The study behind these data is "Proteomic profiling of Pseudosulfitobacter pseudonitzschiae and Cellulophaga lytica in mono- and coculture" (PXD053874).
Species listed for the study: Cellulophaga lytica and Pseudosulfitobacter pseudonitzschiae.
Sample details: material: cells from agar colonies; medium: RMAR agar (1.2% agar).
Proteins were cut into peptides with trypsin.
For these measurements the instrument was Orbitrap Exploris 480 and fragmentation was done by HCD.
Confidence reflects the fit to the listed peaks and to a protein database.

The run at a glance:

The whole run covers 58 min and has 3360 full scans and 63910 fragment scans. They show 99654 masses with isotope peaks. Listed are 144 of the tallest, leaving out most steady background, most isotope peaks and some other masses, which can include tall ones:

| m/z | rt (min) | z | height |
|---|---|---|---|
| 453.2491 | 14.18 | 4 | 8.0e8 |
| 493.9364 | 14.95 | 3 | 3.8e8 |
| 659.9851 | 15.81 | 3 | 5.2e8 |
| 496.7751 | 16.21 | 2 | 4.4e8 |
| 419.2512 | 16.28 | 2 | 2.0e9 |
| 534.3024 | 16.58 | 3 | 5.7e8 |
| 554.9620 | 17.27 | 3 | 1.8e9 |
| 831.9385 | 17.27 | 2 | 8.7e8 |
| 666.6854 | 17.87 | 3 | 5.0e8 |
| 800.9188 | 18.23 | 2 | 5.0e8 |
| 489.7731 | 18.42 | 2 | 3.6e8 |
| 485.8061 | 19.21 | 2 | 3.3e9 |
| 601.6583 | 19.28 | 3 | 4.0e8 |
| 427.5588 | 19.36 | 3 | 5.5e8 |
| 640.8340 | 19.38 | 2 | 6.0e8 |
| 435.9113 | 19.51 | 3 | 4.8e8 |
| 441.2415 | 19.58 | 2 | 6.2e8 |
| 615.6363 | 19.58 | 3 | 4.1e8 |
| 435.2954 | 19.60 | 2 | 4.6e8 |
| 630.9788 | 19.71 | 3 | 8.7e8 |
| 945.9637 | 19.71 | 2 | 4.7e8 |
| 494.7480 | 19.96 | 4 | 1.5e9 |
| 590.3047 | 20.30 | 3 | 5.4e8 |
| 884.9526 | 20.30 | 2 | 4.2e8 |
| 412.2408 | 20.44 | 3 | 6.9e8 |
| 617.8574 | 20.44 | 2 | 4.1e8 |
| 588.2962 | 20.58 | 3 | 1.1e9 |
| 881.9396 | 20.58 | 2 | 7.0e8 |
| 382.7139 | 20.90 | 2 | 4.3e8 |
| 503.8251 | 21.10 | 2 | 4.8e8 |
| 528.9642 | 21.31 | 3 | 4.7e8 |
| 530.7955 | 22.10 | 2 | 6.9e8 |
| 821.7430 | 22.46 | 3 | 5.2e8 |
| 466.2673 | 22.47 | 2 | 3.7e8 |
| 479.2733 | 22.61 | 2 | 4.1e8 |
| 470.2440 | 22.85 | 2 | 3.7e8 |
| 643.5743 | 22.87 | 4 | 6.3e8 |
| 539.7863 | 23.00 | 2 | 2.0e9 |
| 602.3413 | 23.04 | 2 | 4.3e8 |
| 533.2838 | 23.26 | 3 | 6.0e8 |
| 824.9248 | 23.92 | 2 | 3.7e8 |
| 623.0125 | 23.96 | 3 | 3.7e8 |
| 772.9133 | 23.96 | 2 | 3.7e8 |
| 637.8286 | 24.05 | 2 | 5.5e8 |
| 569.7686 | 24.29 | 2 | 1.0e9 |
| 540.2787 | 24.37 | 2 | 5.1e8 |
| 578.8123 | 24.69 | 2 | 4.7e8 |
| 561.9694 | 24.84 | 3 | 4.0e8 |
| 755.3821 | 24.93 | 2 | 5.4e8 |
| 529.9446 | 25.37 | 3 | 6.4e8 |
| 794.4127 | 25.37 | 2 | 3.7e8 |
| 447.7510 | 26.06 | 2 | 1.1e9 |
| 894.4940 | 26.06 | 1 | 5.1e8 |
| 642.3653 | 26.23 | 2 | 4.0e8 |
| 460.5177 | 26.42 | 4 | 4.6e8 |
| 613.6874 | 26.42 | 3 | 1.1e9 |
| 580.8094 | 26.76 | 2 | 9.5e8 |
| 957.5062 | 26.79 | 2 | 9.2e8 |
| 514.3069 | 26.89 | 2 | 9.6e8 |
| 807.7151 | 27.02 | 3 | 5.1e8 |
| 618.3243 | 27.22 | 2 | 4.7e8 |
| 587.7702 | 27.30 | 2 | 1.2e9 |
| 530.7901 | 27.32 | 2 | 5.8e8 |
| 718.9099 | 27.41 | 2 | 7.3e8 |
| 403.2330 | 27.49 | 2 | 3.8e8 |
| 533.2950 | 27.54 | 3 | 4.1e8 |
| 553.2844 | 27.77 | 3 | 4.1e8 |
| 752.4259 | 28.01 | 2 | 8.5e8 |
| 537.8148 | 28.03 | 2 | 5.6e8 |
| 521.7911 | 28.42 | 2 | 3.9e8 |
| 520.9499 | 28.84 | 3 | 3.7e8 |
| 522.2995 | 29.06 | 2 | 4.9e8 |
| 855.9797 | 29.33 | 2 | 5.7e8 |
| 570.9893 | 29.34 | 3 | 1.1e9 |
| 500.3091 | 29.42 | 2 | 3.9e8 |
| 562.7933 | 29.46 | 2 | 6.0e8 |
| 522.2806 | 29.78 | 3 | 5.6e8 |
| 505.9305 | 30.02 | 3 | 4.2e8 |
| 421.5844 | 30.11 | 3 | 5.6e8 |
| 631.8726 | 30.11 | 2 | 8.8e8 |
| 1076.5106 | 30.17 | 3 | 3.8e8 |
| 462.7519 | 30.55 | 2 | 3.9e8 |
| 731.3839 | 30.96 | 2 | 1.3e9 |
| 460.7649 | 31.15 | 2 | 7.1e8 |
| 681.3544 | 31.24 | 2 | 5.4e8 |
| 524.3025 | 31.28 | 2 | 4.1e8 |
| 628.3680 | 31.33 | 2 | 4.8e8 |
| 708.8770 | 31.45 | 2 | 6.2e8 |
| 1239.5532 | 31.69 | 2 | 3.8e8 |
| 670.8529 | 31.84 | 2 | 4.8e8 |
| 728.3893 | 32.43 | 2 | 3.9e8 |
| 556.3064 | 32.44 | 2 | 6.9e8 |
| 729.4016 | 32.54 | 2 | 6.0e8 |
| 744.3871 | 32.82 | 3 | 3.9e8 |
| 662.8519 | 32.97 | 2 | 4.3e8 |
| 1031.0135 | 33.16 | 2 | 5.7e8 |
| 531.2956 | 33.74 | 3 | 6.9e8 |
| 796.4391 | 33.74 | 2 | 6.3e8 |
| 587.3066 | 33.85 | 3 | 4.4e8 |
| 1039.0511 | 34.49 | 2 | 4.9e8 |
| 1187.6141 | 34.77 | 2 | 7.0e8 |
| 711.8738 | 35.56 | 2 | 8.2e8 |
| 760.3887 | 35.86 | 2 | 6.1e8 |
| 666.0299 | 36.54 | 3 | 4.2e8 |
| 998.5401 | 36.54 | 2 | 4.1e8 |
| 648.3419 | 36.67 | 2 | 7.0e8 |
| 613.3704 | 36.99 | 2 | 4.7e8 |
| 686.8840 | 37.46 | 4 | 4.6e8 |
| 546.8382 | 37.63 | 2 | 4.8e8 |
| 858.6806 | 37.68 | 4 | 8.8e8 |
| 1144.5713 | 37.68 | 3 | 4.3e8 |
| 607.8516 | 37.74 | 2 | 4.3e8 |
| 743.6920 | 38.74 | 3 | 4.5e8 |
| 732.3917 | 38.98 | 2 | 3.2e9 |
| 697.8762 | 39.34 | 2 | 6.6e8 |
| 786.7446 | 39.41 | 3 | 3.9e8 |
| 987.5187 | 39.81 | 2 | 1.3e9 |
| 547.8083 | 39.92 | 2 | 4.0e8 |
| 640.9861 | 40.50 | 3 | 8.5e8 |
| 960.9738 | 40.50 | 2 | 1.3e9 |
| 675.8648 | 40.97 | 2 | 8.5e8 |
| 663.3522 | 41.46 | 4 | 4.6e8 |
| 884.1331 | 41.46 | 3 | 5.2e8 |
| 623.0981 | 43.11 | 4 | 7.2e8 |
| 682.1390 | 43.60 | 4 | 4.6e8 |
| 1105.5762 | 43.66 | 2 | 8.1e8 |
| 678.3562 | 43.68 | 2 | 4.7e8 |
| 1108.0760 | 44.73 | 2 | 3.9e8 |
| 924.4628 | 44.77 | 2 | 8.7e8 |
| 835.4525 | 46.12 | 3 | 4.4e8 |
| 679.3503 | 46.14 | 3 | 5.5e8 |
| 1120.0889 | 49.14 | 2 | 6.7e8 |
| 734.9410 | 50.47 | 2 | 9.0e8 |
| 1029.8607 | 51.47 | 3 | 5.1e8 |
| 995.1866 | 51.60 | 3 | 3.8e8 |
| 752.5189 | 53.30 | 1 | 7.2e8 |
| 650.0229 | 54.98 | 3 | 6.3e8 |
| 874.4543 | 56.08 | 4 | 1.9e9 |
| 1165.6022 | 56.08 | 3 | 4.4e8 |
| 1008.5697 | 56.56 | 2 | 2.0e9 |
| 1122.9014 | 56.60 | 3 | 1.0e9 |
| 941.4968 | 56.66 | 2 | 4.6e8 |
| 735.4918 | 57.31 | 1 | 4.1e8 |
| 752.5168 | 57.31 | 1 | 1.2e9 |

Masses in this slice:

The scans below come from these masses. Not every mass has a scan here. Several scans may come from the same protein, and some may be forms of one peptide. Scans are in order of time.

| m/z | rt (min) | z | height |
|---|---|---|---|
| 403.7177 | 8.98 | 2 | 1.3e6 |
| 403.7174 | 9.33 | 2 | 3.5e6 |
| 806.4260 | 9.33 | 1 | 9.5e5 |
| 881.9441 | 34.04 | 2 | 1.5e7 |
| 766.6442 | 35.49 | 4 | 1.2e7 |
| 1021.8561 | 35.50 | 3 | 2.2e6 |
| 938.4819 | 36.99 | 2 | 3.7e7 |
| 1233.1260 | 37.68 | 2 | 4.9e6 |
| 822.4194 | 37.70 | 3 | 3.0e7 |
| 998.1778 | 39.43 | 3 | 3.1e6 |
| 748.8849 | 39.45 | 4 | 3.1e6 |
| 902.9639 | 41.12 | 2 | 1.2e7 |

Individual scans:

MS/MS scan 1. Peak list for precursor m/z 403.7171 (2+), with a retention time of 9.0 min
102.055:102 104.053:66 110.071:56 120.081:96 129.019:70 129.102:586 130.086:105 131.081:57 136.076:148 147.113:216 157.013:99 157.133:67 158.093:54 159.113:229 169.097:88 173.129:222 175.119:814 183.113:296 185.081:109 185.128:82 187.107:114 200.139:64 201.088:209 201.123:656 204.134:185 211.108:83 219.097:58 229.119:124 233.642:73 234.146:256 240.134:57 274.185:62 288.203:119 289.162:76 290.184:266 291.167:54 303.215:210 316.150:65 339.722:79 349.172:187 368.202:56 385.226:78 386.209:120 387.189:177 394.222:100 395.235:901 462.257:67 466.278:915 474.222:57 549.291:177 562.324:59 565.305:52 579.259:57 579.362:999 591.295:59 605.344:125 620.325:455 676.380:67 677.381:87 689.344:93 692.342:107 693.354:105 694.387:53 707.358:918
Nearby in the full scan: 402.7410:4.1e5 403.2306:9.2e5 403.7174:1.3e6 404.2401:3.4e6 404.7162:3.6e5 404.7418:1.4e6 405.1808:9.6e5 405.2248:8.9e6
Peak assignments: 147.113 y(1) +K, 234.146 y(2) +S, 349.172 y(3) +D, 462.257 y(4) +I, 549.291 y(5) +S, 620.325 y(6) +A, 707.358 y(7) +S, 187.107 b(2) +VS, 129.102 y(1)-H2O, 130.086 y(1)-NH3, 689.344 y(7)-H2O, 169.097 b(2)-H2O, 240.134 b(3)-H2O, 159.113 a(2), 316.150 internal SID, 387.189 internal ASID
Peptide candidates:
* VSASIDSK - almost certain
Protein: TPR domain protein (Celly_0800, F0RCF5)

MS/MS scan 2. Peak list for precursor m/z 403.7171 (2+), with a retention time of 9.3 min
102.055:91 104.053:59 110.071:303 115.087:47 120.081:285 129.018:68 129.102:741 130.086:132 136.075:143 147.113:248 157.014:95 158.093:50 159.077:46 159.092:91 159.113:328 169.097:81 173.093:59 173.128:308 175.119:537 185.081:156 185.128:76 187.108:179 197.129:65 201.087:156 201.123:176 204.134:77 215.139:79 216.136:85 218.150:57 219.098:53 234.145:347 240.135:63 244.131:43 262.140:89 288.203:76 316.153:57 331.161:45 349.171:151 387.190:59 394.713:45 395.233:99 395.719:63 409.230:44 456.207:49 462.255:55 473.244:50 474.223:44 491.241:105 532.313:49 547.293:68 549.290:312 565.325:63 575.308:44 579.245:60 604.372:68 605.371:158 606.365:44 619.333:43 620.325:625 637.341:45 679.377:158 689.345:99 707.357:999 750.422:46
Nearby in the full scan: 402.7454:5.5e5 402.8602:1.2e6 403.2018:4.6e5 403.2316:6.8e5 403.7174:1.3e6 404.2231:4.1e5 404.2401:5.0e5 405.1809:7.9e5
Same precursor as scan 1 and at about the same time. Recurring here: scan 1's b(2), y(1), y(2), y(3), y(4), y(5), y(6) and y(7).
Peak assignments: 147.113 y(1) +K, 234.145 y(2) +S, 349.171 y(3) +D, 462.255 y(4) +I, 549.290 y(5) +S, 620.325 y(6) +A, 707.357 y(7) +S, 187.108 b(2) +VS, 129.102 y(1)-H2O, 130.086 y(1)-NH3, 216.136 y(2)-H2O, 331.161 y(3)-H2O, 689.345 y(7)-H2O, 169.097 b(2)-H2O, 240.135 b(3)-H2O, 159.113 a(2), 394.713 parent-H2O^2, 159.077 internal SA, 173.128 internal SI-CO, 201.123 internal SI, 316.153 internal SID, 387.190 internal ASID
Peptide candidates:
* VSASIDSK - almost certain
Protein: TPR domain protein (Celly_0800, F0RCF5)

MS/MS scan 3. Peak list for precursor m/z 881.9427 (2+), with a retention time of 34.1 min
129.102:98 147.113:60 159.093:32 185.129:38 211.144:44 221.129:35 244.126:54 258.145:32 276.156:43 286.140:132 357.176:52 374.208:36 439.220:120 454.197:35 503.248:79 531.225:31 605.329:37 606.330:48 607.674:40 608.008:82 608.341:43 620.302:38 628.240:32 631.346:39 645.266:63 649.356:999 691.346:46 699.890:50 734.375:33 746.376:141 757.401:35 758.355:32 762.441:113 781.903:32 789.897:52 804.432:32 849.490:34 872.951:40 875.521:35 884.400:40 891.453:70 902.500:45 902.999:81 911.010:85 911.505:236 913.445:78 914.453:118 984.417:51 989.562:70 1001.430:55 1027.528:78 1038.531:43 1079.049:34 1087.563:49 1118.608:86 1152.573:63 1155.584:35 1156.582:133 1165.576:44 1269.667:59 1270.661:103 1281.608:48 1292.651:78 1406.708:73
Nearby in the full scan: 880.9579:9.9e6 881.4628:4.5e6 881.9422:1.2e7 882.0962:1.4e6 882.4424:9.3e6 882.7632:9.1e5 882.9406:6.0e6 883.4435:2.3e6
Peak assignments: 147.113 y(1) +K, 276.156 y(2) +E, 439.220 y(3) +Y, 649.356 y(5) +PL, 762.441 y(6) +I, 875.521 y(7) +L, 989.562 y(8) +N, 1118.608 y(9) +E, 1292.651 y(10) +C[+71.0371], 1406.708 y(11) +N, 286.140 b(3) +GDL, 357.176 b(4) +A, 645.266 b(6) +NC[+71.0371], 1001.430 b(9) +ENL, 129.102 y(1)-H2O, 631.346 y(5)-H2O, 454.197 b(5)-NH3, 628.240 b(6)-NH3, 984.417 b(9)-NH3, 258.145 a(3), 185.129 internal LA, 211.144 internal IP, 374.208 internal PLY, 503.248 internal PLYE, 531.225 internal C[+71.0371]ENL
Peptide candidates:
* GDLANC[+71.0371]ENLIPLYEK - highly likely
Protein: TPR domain protein (Celly_0800, F0RCF5)

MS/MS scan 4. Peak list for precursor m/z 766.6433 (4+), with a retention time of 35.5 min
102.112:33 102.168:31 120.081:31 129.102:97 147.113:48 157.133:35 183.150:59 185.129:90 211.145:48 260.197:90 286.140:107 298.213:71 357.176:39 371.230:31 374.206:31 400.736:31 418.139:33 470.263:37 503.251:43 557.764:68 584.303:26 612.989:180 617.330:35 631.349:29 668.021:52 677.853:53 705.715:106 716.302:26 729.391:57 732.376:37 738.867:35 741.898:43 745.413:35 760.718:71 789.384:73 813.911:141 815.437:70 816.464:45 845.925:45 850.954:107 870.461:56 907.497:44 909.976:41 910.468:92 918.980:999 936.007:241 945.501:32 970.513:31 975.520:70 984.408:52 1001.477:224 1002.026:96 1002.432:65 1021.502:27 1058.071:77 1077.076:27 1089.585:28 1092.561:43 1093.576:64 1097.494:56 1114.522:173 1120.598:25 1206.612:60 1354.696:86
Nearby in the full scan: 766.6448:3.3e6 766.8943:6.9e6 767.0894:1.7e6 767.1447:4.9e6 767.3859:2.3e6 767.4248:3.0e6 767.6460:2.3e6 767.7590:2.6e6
Peak assignments: 147.113 y(1) +K, 260.197 y(2) +L, 617.330 y(5) +QND, 816.464 y(7) +AK, 945.501 y(8) +E, 1092.561 y(9) +F, 1206.612 y(10) +N, 732.376 y(12)^2 +EK, 813.911 y(13)^2 +Y, 870.461 y(14)^2 +L, 918.980 y(15)^2 +P, 612.989 y(15)^3, 975.520 y(16)^2 +I, 286.140 b(3) +LGD, 470.263 b(5) +LA, 584.303 b(6) +N, 1114.522 b(10), 129.102 y(1)-H2O, 909.976 y(15)-H2O^2, 910.468 y(15)-NH3^2, 984.408 b(9)-NH3, 1097.494 b(10)-NH3, 157.133 internal LA-CO, 183.150 internal IP-CO, 185.129 internal LA, 211.145 internal IP, 357.176 internal ENL, 374.206 internal PLY, 418.139 internal NC[+71.0371]E, 503.251 internal PLYE, 631.349 internal PLYEK, 120.081 imm F
Peptide candidates:
* LGDLANC[+71.0371]ENLIPLYEKNFEAKQNDLK - highly likely
Protein: TPR domain protein (Celly_0800, F0RCF5)

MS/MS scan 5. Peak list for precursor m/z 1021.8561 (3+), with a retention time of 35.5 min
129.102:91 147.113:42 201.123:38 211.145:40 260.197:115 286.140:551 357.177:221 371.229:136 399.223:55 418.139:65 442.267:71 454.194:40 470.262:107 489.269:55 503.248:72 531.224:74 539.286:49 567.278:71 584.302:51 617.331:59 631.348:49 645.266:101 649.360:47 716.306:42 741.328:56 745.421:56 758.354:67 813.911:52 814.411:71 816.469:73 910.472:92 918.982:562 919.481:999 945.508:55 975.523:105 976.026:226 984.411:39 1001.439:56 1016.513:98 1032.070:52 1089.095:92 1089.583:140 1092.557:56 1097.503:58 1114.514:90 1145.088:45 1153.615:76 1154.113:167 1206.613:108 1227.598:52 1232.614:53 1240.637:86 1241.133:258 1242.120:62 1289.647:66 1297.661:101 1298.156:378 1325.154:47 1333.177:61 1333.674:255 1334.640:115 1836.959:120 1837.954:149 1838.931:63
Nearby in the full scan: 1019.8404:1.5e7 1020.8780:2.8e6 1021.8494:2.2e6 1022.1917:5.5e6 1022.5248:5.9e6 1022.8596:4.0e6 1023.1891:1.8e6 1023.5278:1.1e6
Same neutral mass as scan 4, at another charge and at about the same time. The peaks in common include that scan's y(5), y(7), y(8), y(9), y(10), y(13)^2, y(15)^2 and y(16)^2.
Peak assignments: 147.113 y(1) +K, 260.197 y(2) +L, 489.269 y(4) +ND, 617.331 y(5) +Q, 745.421 y(6) +K, 816.469 y(7) +A, 945.508 y(8) +E, 1092.557 y(9) +F, 1206.613 y(10) +N, 813.911 y(13)^2 +YEK, 1836.959 y(15) +PL, 918.982 y(15)^2, 975.523 y(16)^2 +I, 1032.070 y(17)^2 +L, 1089.095 y(18)^2 +N, 1153.615 y(19)^2 +E, 1240.637 y(20)^2 +C[+71.0371], 1297.661 y(21)^2 +N, 1333.177 y(22)^2 +A, 286.140 b(3) +LGD, 399.223 b(4) +L, 470.262 b(5) +A, 584.302 b(6) +N, 758.354 b(7) +C[+71.0371], 1001.439 b(9) +EN, 1114.514 b(10) +L, 1227.598 b(11) +I, 129.102 y(1)-H2O, 910.472 y(15)-NH3^2, 1145.088 y(19)-NH3^2, 567.278 b(6)-NH3, 741.328 b(7)-NH3, 984.411 b(9)-NH3, 1097.503 b(10)-NH3, 371.229 a(4), 442.267 a(5), 211.145 internal IP, 357.177 internal ENL, 418.139 internal NC[+71.0371]E, 531.224 internal C[+71.0371]ENL, 631.348 internal PLYEK, 814.411 y(13)^2 isotope, 919.481 y(15)^2 isotope, 976.026 y(16)^2 isotope, 1154.113 y(19)^2 isotope, 1837.954 y(15) isotope
Peptide candidates:
* LGDLANC[+71.0371]ENLIPLYEKNFEAKQNDLK - highly likely
Protein: TPR domain protein (Celly_0800, F0RCF5)

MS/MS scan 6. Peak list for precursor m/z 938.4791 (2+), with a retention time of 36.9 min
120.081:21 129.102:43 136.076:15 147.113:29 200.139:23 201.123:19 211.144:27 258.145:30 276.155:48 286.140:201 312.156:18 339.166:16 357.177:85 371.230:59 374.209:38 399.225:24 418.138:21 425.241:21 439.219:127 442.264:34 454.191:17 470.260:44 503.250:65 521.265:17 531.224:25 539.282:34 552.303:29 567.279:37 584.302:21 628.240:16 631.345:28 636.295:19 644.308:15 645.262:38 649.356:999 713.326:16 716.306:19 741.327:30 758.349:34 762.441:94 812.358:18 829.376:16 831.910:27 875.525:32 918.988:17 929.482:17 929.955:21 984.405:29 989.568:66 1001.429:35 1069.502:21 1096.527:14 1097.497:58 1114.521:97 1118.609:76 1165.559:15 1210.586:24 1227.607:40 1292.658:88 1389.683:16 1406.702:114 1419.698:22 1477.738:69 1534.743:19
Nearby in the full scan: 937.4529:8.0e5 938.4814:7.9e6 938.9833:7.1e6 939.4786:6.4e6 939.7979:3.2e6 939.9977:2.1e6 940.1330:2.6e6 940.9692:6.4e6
Against scan 3, this peptide measures about 113.07 Da heavier. The peaks in common include that scan's y(3), y(5), y(6), y(7), y(8), y(9), y(10) and y(11). Moved by the same mass: scan 3's b(4) to 470.260 (b(5) here), b(6) to 758.349 (b(7) here), b(9) to 1114.521 (b(10) here).
Peak assignments: 147.113 y(1) +K, 276.155 y(2) +E, 439.219 y(3) +Y, 552.303 y(4) +L, 649.356 y(5) +P, 762.441 y(6) +I, 875.525 y(7) +L, 989.568 y(8) +N, 1118.609 y(9) +E, 1292.658 y(10) +C[+71.0371], 1406.702 y(11) +N, 1477.738 y(12) +A, 286.140 b(3) +LGD, 399.225 b(4) +L, 470.260 b(5) +A, 584.302 b(6) +N, 758.349 b(7) +C[+71.0371], 1001.429 b(9) +EN, 1114.521 b(10) +L, 1227.607 b(11) +I, 129.102 y(1)-H2O, 631.345 y(5)-H2O, 1389.683 y(11)-NH3, 567.279 b(6)-NH3, 741.327 b(7)-NH3, 984.405 b(9)-NH3, 1097.497 b(10)-NH3, 1210.586 b(11)-NH3, 258.145 a(3), 371.230 a(4), 442.264 a(5), 929.482 parent-H2O^2, 211.144 internal IP, 339.166 internal ENL-H2O, 357.177 internal ENL, 374.209 internal PLY, 418.138 internal NC[+71.0371]E, 503.250 internal PLYE, 531.224 internal C[+71.0371]ENL, 136.076 imm Y
Peptide candidates:
* LGDLANC[+71.0371]ENLIPLYEK - highly likely
Protein: TPR domain protein (Celly_0800, F0RCF5)

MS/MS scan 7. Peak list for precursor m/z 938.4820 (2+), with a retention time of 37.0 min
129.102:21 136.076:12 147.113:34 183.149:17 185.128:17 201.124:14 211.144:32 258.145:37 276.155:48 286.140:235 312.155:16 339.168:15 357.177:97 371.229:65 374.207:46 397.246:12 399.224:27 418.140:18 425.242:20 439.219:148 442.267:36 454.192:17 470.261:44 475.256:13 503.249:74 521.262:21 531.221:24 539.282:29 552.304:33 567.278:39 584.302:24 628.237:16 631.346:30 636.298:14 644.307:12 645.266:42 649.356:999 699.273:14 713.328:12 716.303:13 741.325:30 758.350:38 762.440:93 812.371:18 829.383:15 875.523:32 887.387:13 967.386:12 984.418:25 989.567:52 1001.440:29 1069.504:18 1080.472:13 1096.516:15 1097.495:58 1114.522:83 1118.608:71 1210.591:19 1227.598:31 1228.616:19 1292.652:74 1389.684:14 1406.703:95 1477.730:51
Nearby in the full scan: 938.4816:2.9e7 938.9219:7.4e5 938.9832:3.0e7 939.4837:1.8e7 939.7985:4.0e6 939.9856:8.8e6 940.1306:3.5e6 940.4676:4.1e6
Same precursor as scan 6 and at about the same time. Recurring here: scan 6's y(5), y(6), y(7), y(8), y(9), y(10), y(11) and y(12).
Peak assignments: 147.113 y(1) +K, 276.155 y(2) +E, 439.219 y(3) +Y, 552.304 y(4) +L, 649.356 y(5) +P, 762.440 y(6) +I, 875.523 y(7) +L, 989.567 y(8) +N, 1118.608 y(9) +E, 1292.652 y(10) +C[+71.0371], 1406.703 y(11) +N, 1477.730 y(12) +A, 286.140 b(3) +LGD, 399.224 b(4) +L, 470.261 b(5) +A, 584.302 b(6) +N, 758.350 b(7) +C[+71.0371], 887.387 b(8) +E, 1001.440 b(9) +N, 1114.522 b(10) +L, 1227.598 b(11) +I, 129.102 y(1)-H2O, 631.346 y(5)-H2O, 1389.684 y(11)-NH3, 567.278 b(6)-NH3, 741.325 b(7)-NH3, 984.418 b(9)-NH3, 1096.516 b(10)-H2O, 1097.495 b(10)-NH3, 258.145 a(3), 371.229 a(4), 442.267 a(5), 183.149 internal IP-CO, 185.128 internal LA, 211.144 internal IP, 339.168 internal ENL-H2O, 357.177 internal ENL, 374.207 internal PLY, 418.140 internal NC[+71.0371]E, 503.249 internal PLYE, 531.221 internal C[+71.0371]ENL, 136.076 imm Y
Peptide candidates:
* LGDLANC[+71.0371]ENLIPLYEK - highly likely
Protein: TPR domain protein (Celly_0800, F0RCF5)

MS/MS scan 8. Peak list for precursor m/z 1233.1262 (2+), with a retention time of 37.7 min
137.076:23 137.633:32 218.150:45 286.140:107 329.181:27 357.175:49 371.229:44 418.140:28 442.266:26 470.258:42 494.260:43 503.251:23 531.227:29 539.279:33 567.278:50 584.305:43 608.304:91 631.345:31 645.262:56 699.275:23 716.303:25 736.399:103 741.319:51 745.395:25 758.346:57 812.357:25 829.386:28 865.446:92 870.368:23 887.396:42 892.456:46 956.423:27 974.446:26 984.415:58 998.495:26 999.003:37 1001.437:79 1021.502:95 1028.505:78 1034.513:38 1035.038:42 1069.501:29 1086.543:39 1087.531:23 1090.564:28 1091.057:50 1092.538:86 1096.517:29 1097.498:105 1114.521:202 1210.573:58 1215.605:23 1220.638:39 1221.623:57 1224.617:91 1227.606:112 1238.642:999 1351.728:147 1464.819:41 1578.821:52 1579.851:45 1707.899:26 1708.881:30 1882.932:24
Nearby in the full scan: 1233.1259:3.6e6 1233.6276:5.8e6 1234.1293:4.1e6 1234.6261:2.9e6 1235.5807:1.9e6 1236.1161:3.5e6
Compared with scan 7, the neutral mass is about 589.29 Da heavier. The peaks in common include scan 7's b(3), b(5), b(6), b(7), b(8), b(9), b(10) and b(11). Moved by the same mass: that scan's y(1) to 736.399 (y(6) here), y(2) to 865.446 (y(7) here), y(3) to 1028.505 (y(8) here), y(5) to 1238.642 (y(10) here), y(6) to 1351.728 (y(11) here).
Peak assignments: 218.150 y(2) +AK, 494.260 y(4) +FE, 608.304 y(5) +N, 736.399 y(6) +K, 865.446 y(7) +E, 1028.505 y(8) +Y, 1238.642 y(10) +PL, 1351.728 y(11) +I, 1464.819 y(12) +L, 1707.899 y(14) +EN, 998.495 y(16)^2 +NC[+71.0371], 1090.564 y(18)^2 +LA, 286.140 b(3) +LGD, 470.258 b(5) +LA, 584.305 b(6) +N, 758.346 b(7) +C[+71.0371], 887.396 b(8) +E, 1001.437 b(9) +N, 1114.521 b(10) +L, 1227.606 b(11) +I, 329.181 y(3)-H2O, 1220.638 y(10)-H2O, 1221.623 y(10)-NH3, 567.278 b(6)-NH3, 741.319 b(7)-NH3, 870.368 b(8)-NH3, 984.415 b(9)-NH3, 1096.517 b(10)-H2O, 1097.498 b(10)-NH3, 1210.573 b(11)-NH3, 442.266 a(5), 1224.617 parent-NH3^2, 357.175 internal ENL, 418.140 internal NC[+71.0371]E, 503.251 internal PLYE, 531.227 internal C[+71.0371]ENL, 631.345 internal PLYEK, 999.003 y(16)^2 isotope, 1091.057 y(18)^2 isotope
Peptide candidates:
* LGDLANC[+71.0371]ENLIPLYEKNFEAK - highly likely
Protein: TPR domain protein (Celly_0800, F0RCF5)

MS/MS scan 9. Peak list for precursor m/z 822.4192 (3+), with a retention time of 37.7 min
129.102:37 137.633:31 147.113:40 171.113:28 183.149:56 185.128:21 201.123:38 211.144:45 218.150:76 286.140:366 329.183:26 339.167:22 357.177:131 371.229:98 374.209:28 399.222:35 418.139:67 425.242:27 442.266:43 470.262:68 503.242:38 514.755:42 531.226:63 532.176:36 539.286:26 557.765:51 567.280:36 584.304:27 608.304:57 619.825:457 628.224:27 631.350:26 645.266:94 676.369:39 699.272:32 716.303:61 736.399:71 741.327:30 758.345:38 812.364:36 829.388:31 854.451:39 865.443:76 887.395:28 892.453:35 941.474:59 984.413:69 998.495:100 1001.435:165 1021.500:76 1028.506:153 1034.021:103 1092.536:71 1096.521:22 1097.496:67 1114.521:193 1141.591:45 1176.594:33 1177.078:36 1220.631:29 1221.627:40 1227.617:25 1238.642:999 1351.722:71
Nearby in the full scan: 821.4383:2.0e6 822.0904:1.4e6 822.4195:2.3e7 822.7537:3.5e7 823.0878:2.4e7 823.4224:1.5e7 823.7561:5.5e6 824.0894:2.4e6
The same neutral mass as scan 8, at another charge and at about the same time. Recurring here: scan 8's y(2), y(5), y(6), y(7), y(8), y(10), y(11) and y(16)^2.
Peak assignments: 147.113 y(1) +K, 218.150 y(2) +A, 608.304 y(5) +NFE, 736.399 y(6) +K, 865.443 y(7) +E, 1028.506 y(8) +Y, 514.755 y(8)^2, 1141.591 y(9) +L, 1238.642 y(10) +P, 619.825 y(10)^2, 1351.722 y(11) +I, 676.369 y(11)^2, 854.451 y(14)^2 +ENL, 941.474 y(15)^2 +C[+71.0371], 998.495 y(16)^2 +N, 1034.021 y(17)^2 +A, 171.113 b(2) +LG, 286.140 b(3) +D, 399.222 b(4) +L, 470.262 b(5) +A, 584.304 b(6) +N, 758.345 b(7) +C[+71.0371], 887.395 b(8) +E, 1001.435 b(9) +N, 1114.521 b(10) +L, 129.102 y(1)-H2O, 201.123 y(2)-NH3, 329.183 y(3)-H2O, 1220.631 y(10)-H2O, 567.280 b(6)-NH3, 741.327 b(7)-NH3, 984.413 b(9)-NH3, 1097.496 b(10)-NH3, 371.229 a(4), 442.266 a(5), 183.149 internal IP-CO, 185.128 internal LA, 211.144 internal IP, 339.167 internal ENL-H2O, 357.177 internal ENL, 374.209 internal PLY, 418.139 internal NC[+71.0371]E, 531.226 internal C[+71.0371]ENL, 1221.627 y(10)-H2O isotope
Peptide candidates:
* LGDLANC[+71.0371]ENLIPLYEKNFEAK - highly likely
Protein: TPR domain protein (Celly_0800, F0RCF5)

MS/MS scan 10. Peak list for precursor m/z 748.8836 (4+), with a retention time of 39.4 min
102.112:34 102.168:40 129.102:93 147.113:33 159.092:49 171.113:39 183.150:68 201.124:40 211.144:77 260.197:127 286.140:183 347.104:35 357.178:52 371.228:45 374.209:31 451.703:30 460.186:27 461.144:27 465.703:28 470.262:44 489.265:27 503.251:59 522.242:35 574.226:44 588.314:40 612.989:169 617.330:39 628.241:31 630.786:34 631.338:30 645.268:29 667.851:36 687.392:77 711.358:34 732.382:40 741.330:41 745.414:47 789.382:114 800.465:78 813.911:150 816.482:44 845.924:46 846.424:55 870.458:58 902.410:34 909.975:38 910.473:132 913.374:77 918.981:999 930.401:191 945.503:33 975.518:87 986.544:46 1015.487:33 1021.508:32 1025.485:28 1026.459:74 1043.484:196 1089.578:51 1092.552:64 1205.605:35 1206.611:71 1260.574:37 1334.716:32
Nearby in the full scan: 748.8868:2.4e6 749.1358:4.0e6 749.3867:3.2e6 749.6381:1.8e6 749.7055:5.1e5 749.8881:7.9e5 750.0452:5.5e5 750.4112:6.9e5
Relative to scan 4, this peptide measures about 71.04 Da lighter. Recurring here: that scan's y(8), y(10), y(12)^2, y(13)^2, y(14)^2, y(15)^2, y(15)^3 and y(16)^2. Shifted by that mass: scan 4's b(10) to 1043.484, y(7) to 745.414 (y(6) here).
Peak assignments: 147.113 y(1) +K, 260.197 y(2) +L, 489.265 y(4) +ND, 617.330 y(5) +Q, 745.414 y(6) +K, 945.503 y(8) +EA, 1206.611 y(10) +NF, 1334.716 y(11) +K, 667.851 y(11)^2, 732.382 y(12)^2 +E, 813.911 y(13)^2 +Y, 870.458 y(14)^2 +L, 918.981 y(15)^2 +P, 612.989 y(15)^3, 975.518 y(16)^2 +I, 171.113 b(2) +LG, 286.140 b(3) +D, 470.262 b(5) +LA, 930.401 b(9), 1043.484 b(10) +L, 129.102 y(1)-H2O, 909.975 y(15)-H2O^2, 910.473 y(15)-NH3^2, 913.374 b(9)-NH3, 1025.485 b(10)-H2O, 1026.459 b(10)-NH3, 902.410 a(9), 1015.487 a(10), 183.150 internal IP-CO, 211.144 internal IP, 347.104 internal NCE, 357.178 internal ENL, 374.209 internal PLY, 460.186 internal CENL, 461.144 internal NCEN, 503.251 internal PLYE
Peptide candidates:
* LGDLANCENLIPLYEKNFEAKQNDLK - highly likely
Protein: TPR domain protein (Celly_0800, F0RCF5)

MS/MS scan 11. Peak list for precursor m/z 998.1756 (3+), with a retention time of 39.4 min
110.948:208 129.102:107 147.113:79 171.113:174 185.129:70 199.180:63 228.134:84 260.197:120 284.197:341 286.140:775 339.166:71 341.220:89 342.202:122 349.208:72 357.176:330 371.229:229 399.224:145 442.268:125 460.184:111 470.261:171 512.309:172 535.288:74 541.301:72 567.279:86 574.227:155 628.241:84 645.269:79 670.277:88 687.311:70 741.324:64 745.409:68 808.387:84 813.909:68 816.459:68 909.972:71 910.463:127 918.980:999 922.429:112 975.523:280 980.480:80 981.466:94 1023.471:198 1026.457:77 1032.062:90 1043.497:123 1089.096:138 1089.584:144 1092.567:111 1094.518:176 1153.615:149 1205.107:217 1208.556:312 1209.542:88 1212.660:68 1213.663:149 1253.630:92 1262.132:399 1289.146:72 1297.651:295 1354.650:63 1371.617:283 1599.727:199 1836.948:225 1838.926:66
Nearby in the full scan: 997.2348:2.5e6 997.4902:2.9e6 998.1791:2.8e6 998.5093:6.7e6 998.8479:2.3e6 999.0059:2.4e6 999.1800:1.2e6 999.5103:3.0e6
Same neutral mass as scan 10, in a different charge state and at about the same time. Shared peaks include scan 10's b(2), b(3), b(5), y(1), y(2), y(13)^2, y(15)^2 and y(16)^2.
Peak assignments: 147.113 y(1) +K, 260.197 y(2) +L, 816.459 y(7), 1092.567 y(9) +FE, 813.909 y(13)^2, 1836.948 y(15) +PL, 918.980 y(15)^2, 975.523 y(16)^2 +I, 1032.062 y(17)^2 +L, 1153.615 y(19)^2 +EN, 1205.107 y(20)^2 +C, 1262.132 y(21)^2 +N, 1297.651 y(22)^2 +A, 171.113 b(2) +LG, 286.140 b(3) +D, 399.224 b(4) +L, 470.261 b(5) +A, 687.311 b(7) +NC, 1253.630 b(12), 129.102 y(1)-H2O, 909.972 y(15)-H2O^2, 910.463 y(15)-NH3^2, 1289.146 y(22)-NH3^2, 567.279 b(6)-NH3, 1026.457 b(10)-NH3, 371.229 a(4), 442.268 a(5), 185.129 internal LA, 228.134 internal NL, 339.166 internal ENL-H2O, 341.220 internal NLI, 357.176 internal ENL, 460.184 internal CENL
Peptide candidates:
* LGDLANCENLIPLYEKNFEAKQNDLK - highly likely
Protein: TPR domain protein (Celly_0800, F0RCF5)

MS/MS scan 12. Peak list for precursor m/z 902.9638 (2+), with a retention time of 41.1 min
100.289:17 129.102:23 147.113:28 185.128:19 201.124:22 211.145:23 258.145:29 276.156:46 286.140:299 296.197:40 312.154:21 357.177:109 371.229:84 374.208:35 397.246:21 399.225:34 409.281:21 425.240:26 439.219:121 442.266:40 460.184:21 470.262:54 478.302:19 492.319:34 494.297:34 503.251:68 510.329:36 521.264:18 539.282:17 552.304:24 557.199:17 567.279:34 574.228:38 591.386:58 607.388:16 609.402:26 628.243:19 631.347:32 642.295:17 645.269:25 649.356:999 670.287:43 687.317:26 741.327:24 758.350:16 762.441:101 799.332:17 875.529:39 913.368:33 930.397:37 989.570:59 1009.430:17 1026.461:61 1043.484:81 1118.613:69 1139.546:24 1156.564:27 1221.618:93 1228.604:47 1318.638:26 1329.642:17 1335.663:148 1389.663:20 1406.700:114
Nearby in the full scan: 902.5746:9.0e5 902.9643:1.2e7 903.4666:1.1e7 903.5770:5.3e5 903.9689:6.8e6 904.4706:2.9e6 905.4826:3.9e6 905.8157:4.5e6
Compared with scan 6, this peptide measures about 71.03 Da lighter. Shared peaks include scan 6's y(2), y(3), y(4), y(5), y(6), y(7), y(8) and y(9). Moved by the same mass: that scan's b(7) to 687.317, b(9) to 930.397, b(10) to 1043.484, b(11) to 1156.564, y(10) to 1221.618.
Peak assignments: 147.113 y(1) +K, 276.156 y(2) +E, 439.219 y(3) +Y, 552.304 y(4) +L, 649.356 y(5) +P, 762.441 y(6) +I, 875.529 y(7) +L, 989.570 y(8) +N, 1118.613 y(9) +E, 1221.618 y(10) +C, 1335.663 y(11) +N, 1406.700 y(12) +A, 286.140 b(3) +LGD, 399.225 b(4) +L, 470.262 b(5) +A, 687.317 b(7) +NC, 930.397 b(9) +EN, 1043.484 b(10) +L, 1156.564 b(11) +I, 129.102 y(1)-H2O, 631.347 y(5)-H2O, 1318.638 y(11)-NH3, 1389.663 y(12)-NH3, 567.279 b(6)-NH3, 670.287 b(7)-NH3, 799.332 b(8)-NH3, 913.368 b(9)-NH3, 1026.461 b(10)-NH3, 1139.546 b(11)-NH3, 258.145 a(3), 371.229 a(4), 442.266 a(5), 185.128 internal LA, 211.145 internal IP, 357.177 internal ENL, 374.208 internal PLY, 460.184 internal CENL, 503.251 internal PLYE
Peptide candidates:
* LGDLANCENLIPLYEK - highly likely
Protein: TPR domain protein (Celly_0800, F0RCF5)

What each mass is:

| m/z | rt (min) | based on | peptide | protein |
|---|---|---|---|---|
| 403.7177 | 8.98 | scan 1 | VSASIDSK | TPR domain protein (F0RCF5) |
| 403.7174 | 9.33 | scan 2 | VSASIDSK | TPR domain protein (F0RCF5) |
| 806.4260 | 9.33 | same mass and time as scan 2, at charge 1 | VSASIDSK | TPR domain protein (F0RCF5) |
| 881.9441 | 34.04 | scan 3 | GDLANC[+71.0371]ENLIPLYEK | TPR domain protein (F0RCF5) |
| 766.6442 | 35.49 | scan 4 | LGDLANC[+71.0371]ENLIPLYEKNFEAKQNDLK | TPR domain protein (F0RCF5) |
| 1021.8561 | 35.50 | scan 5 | LGDLANC[+71.0371]ENLIPLYEKNFEAKQNDLK | TPR domain protein (F0RCF5) |
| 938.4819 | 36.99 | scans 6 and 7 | LGDLANC[+71.0371]ENLIPLYEK | TPR domain protein (F0RCF5) |
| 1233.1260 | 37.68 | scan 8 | LGDLANC[+71.0371]ENLIPLYEKNFEAK | TPR domain protein (F0RCF5) |
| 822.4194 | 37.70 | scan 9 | LGDLANC[+71.0371]ENLIPLYEKNFEAK | TPR domain protein (F0RCF5) |
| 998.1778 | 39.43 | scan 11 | LGDLANCENLIPLYEKNFEAKQNDLK | TPR domain protein (F0RCF5) |
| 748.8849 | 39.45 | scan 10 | LGDLANCENLIPLYEKNFEAKQNDLK | TPR domain protein (F0RCF5) |
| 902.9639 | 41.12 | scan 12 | LGDLANCENLIPLYEK | TPR domain protein (F0RCF5) |

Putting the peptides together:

- Scans 1, 2, 3, 4, 5, 6, 7, 8, 9, 10, 11 and 12: 5 peptides of TPR domain protein (Celly_0800, F0RCF5). These scans cover residues 234-267 of its 462 residues.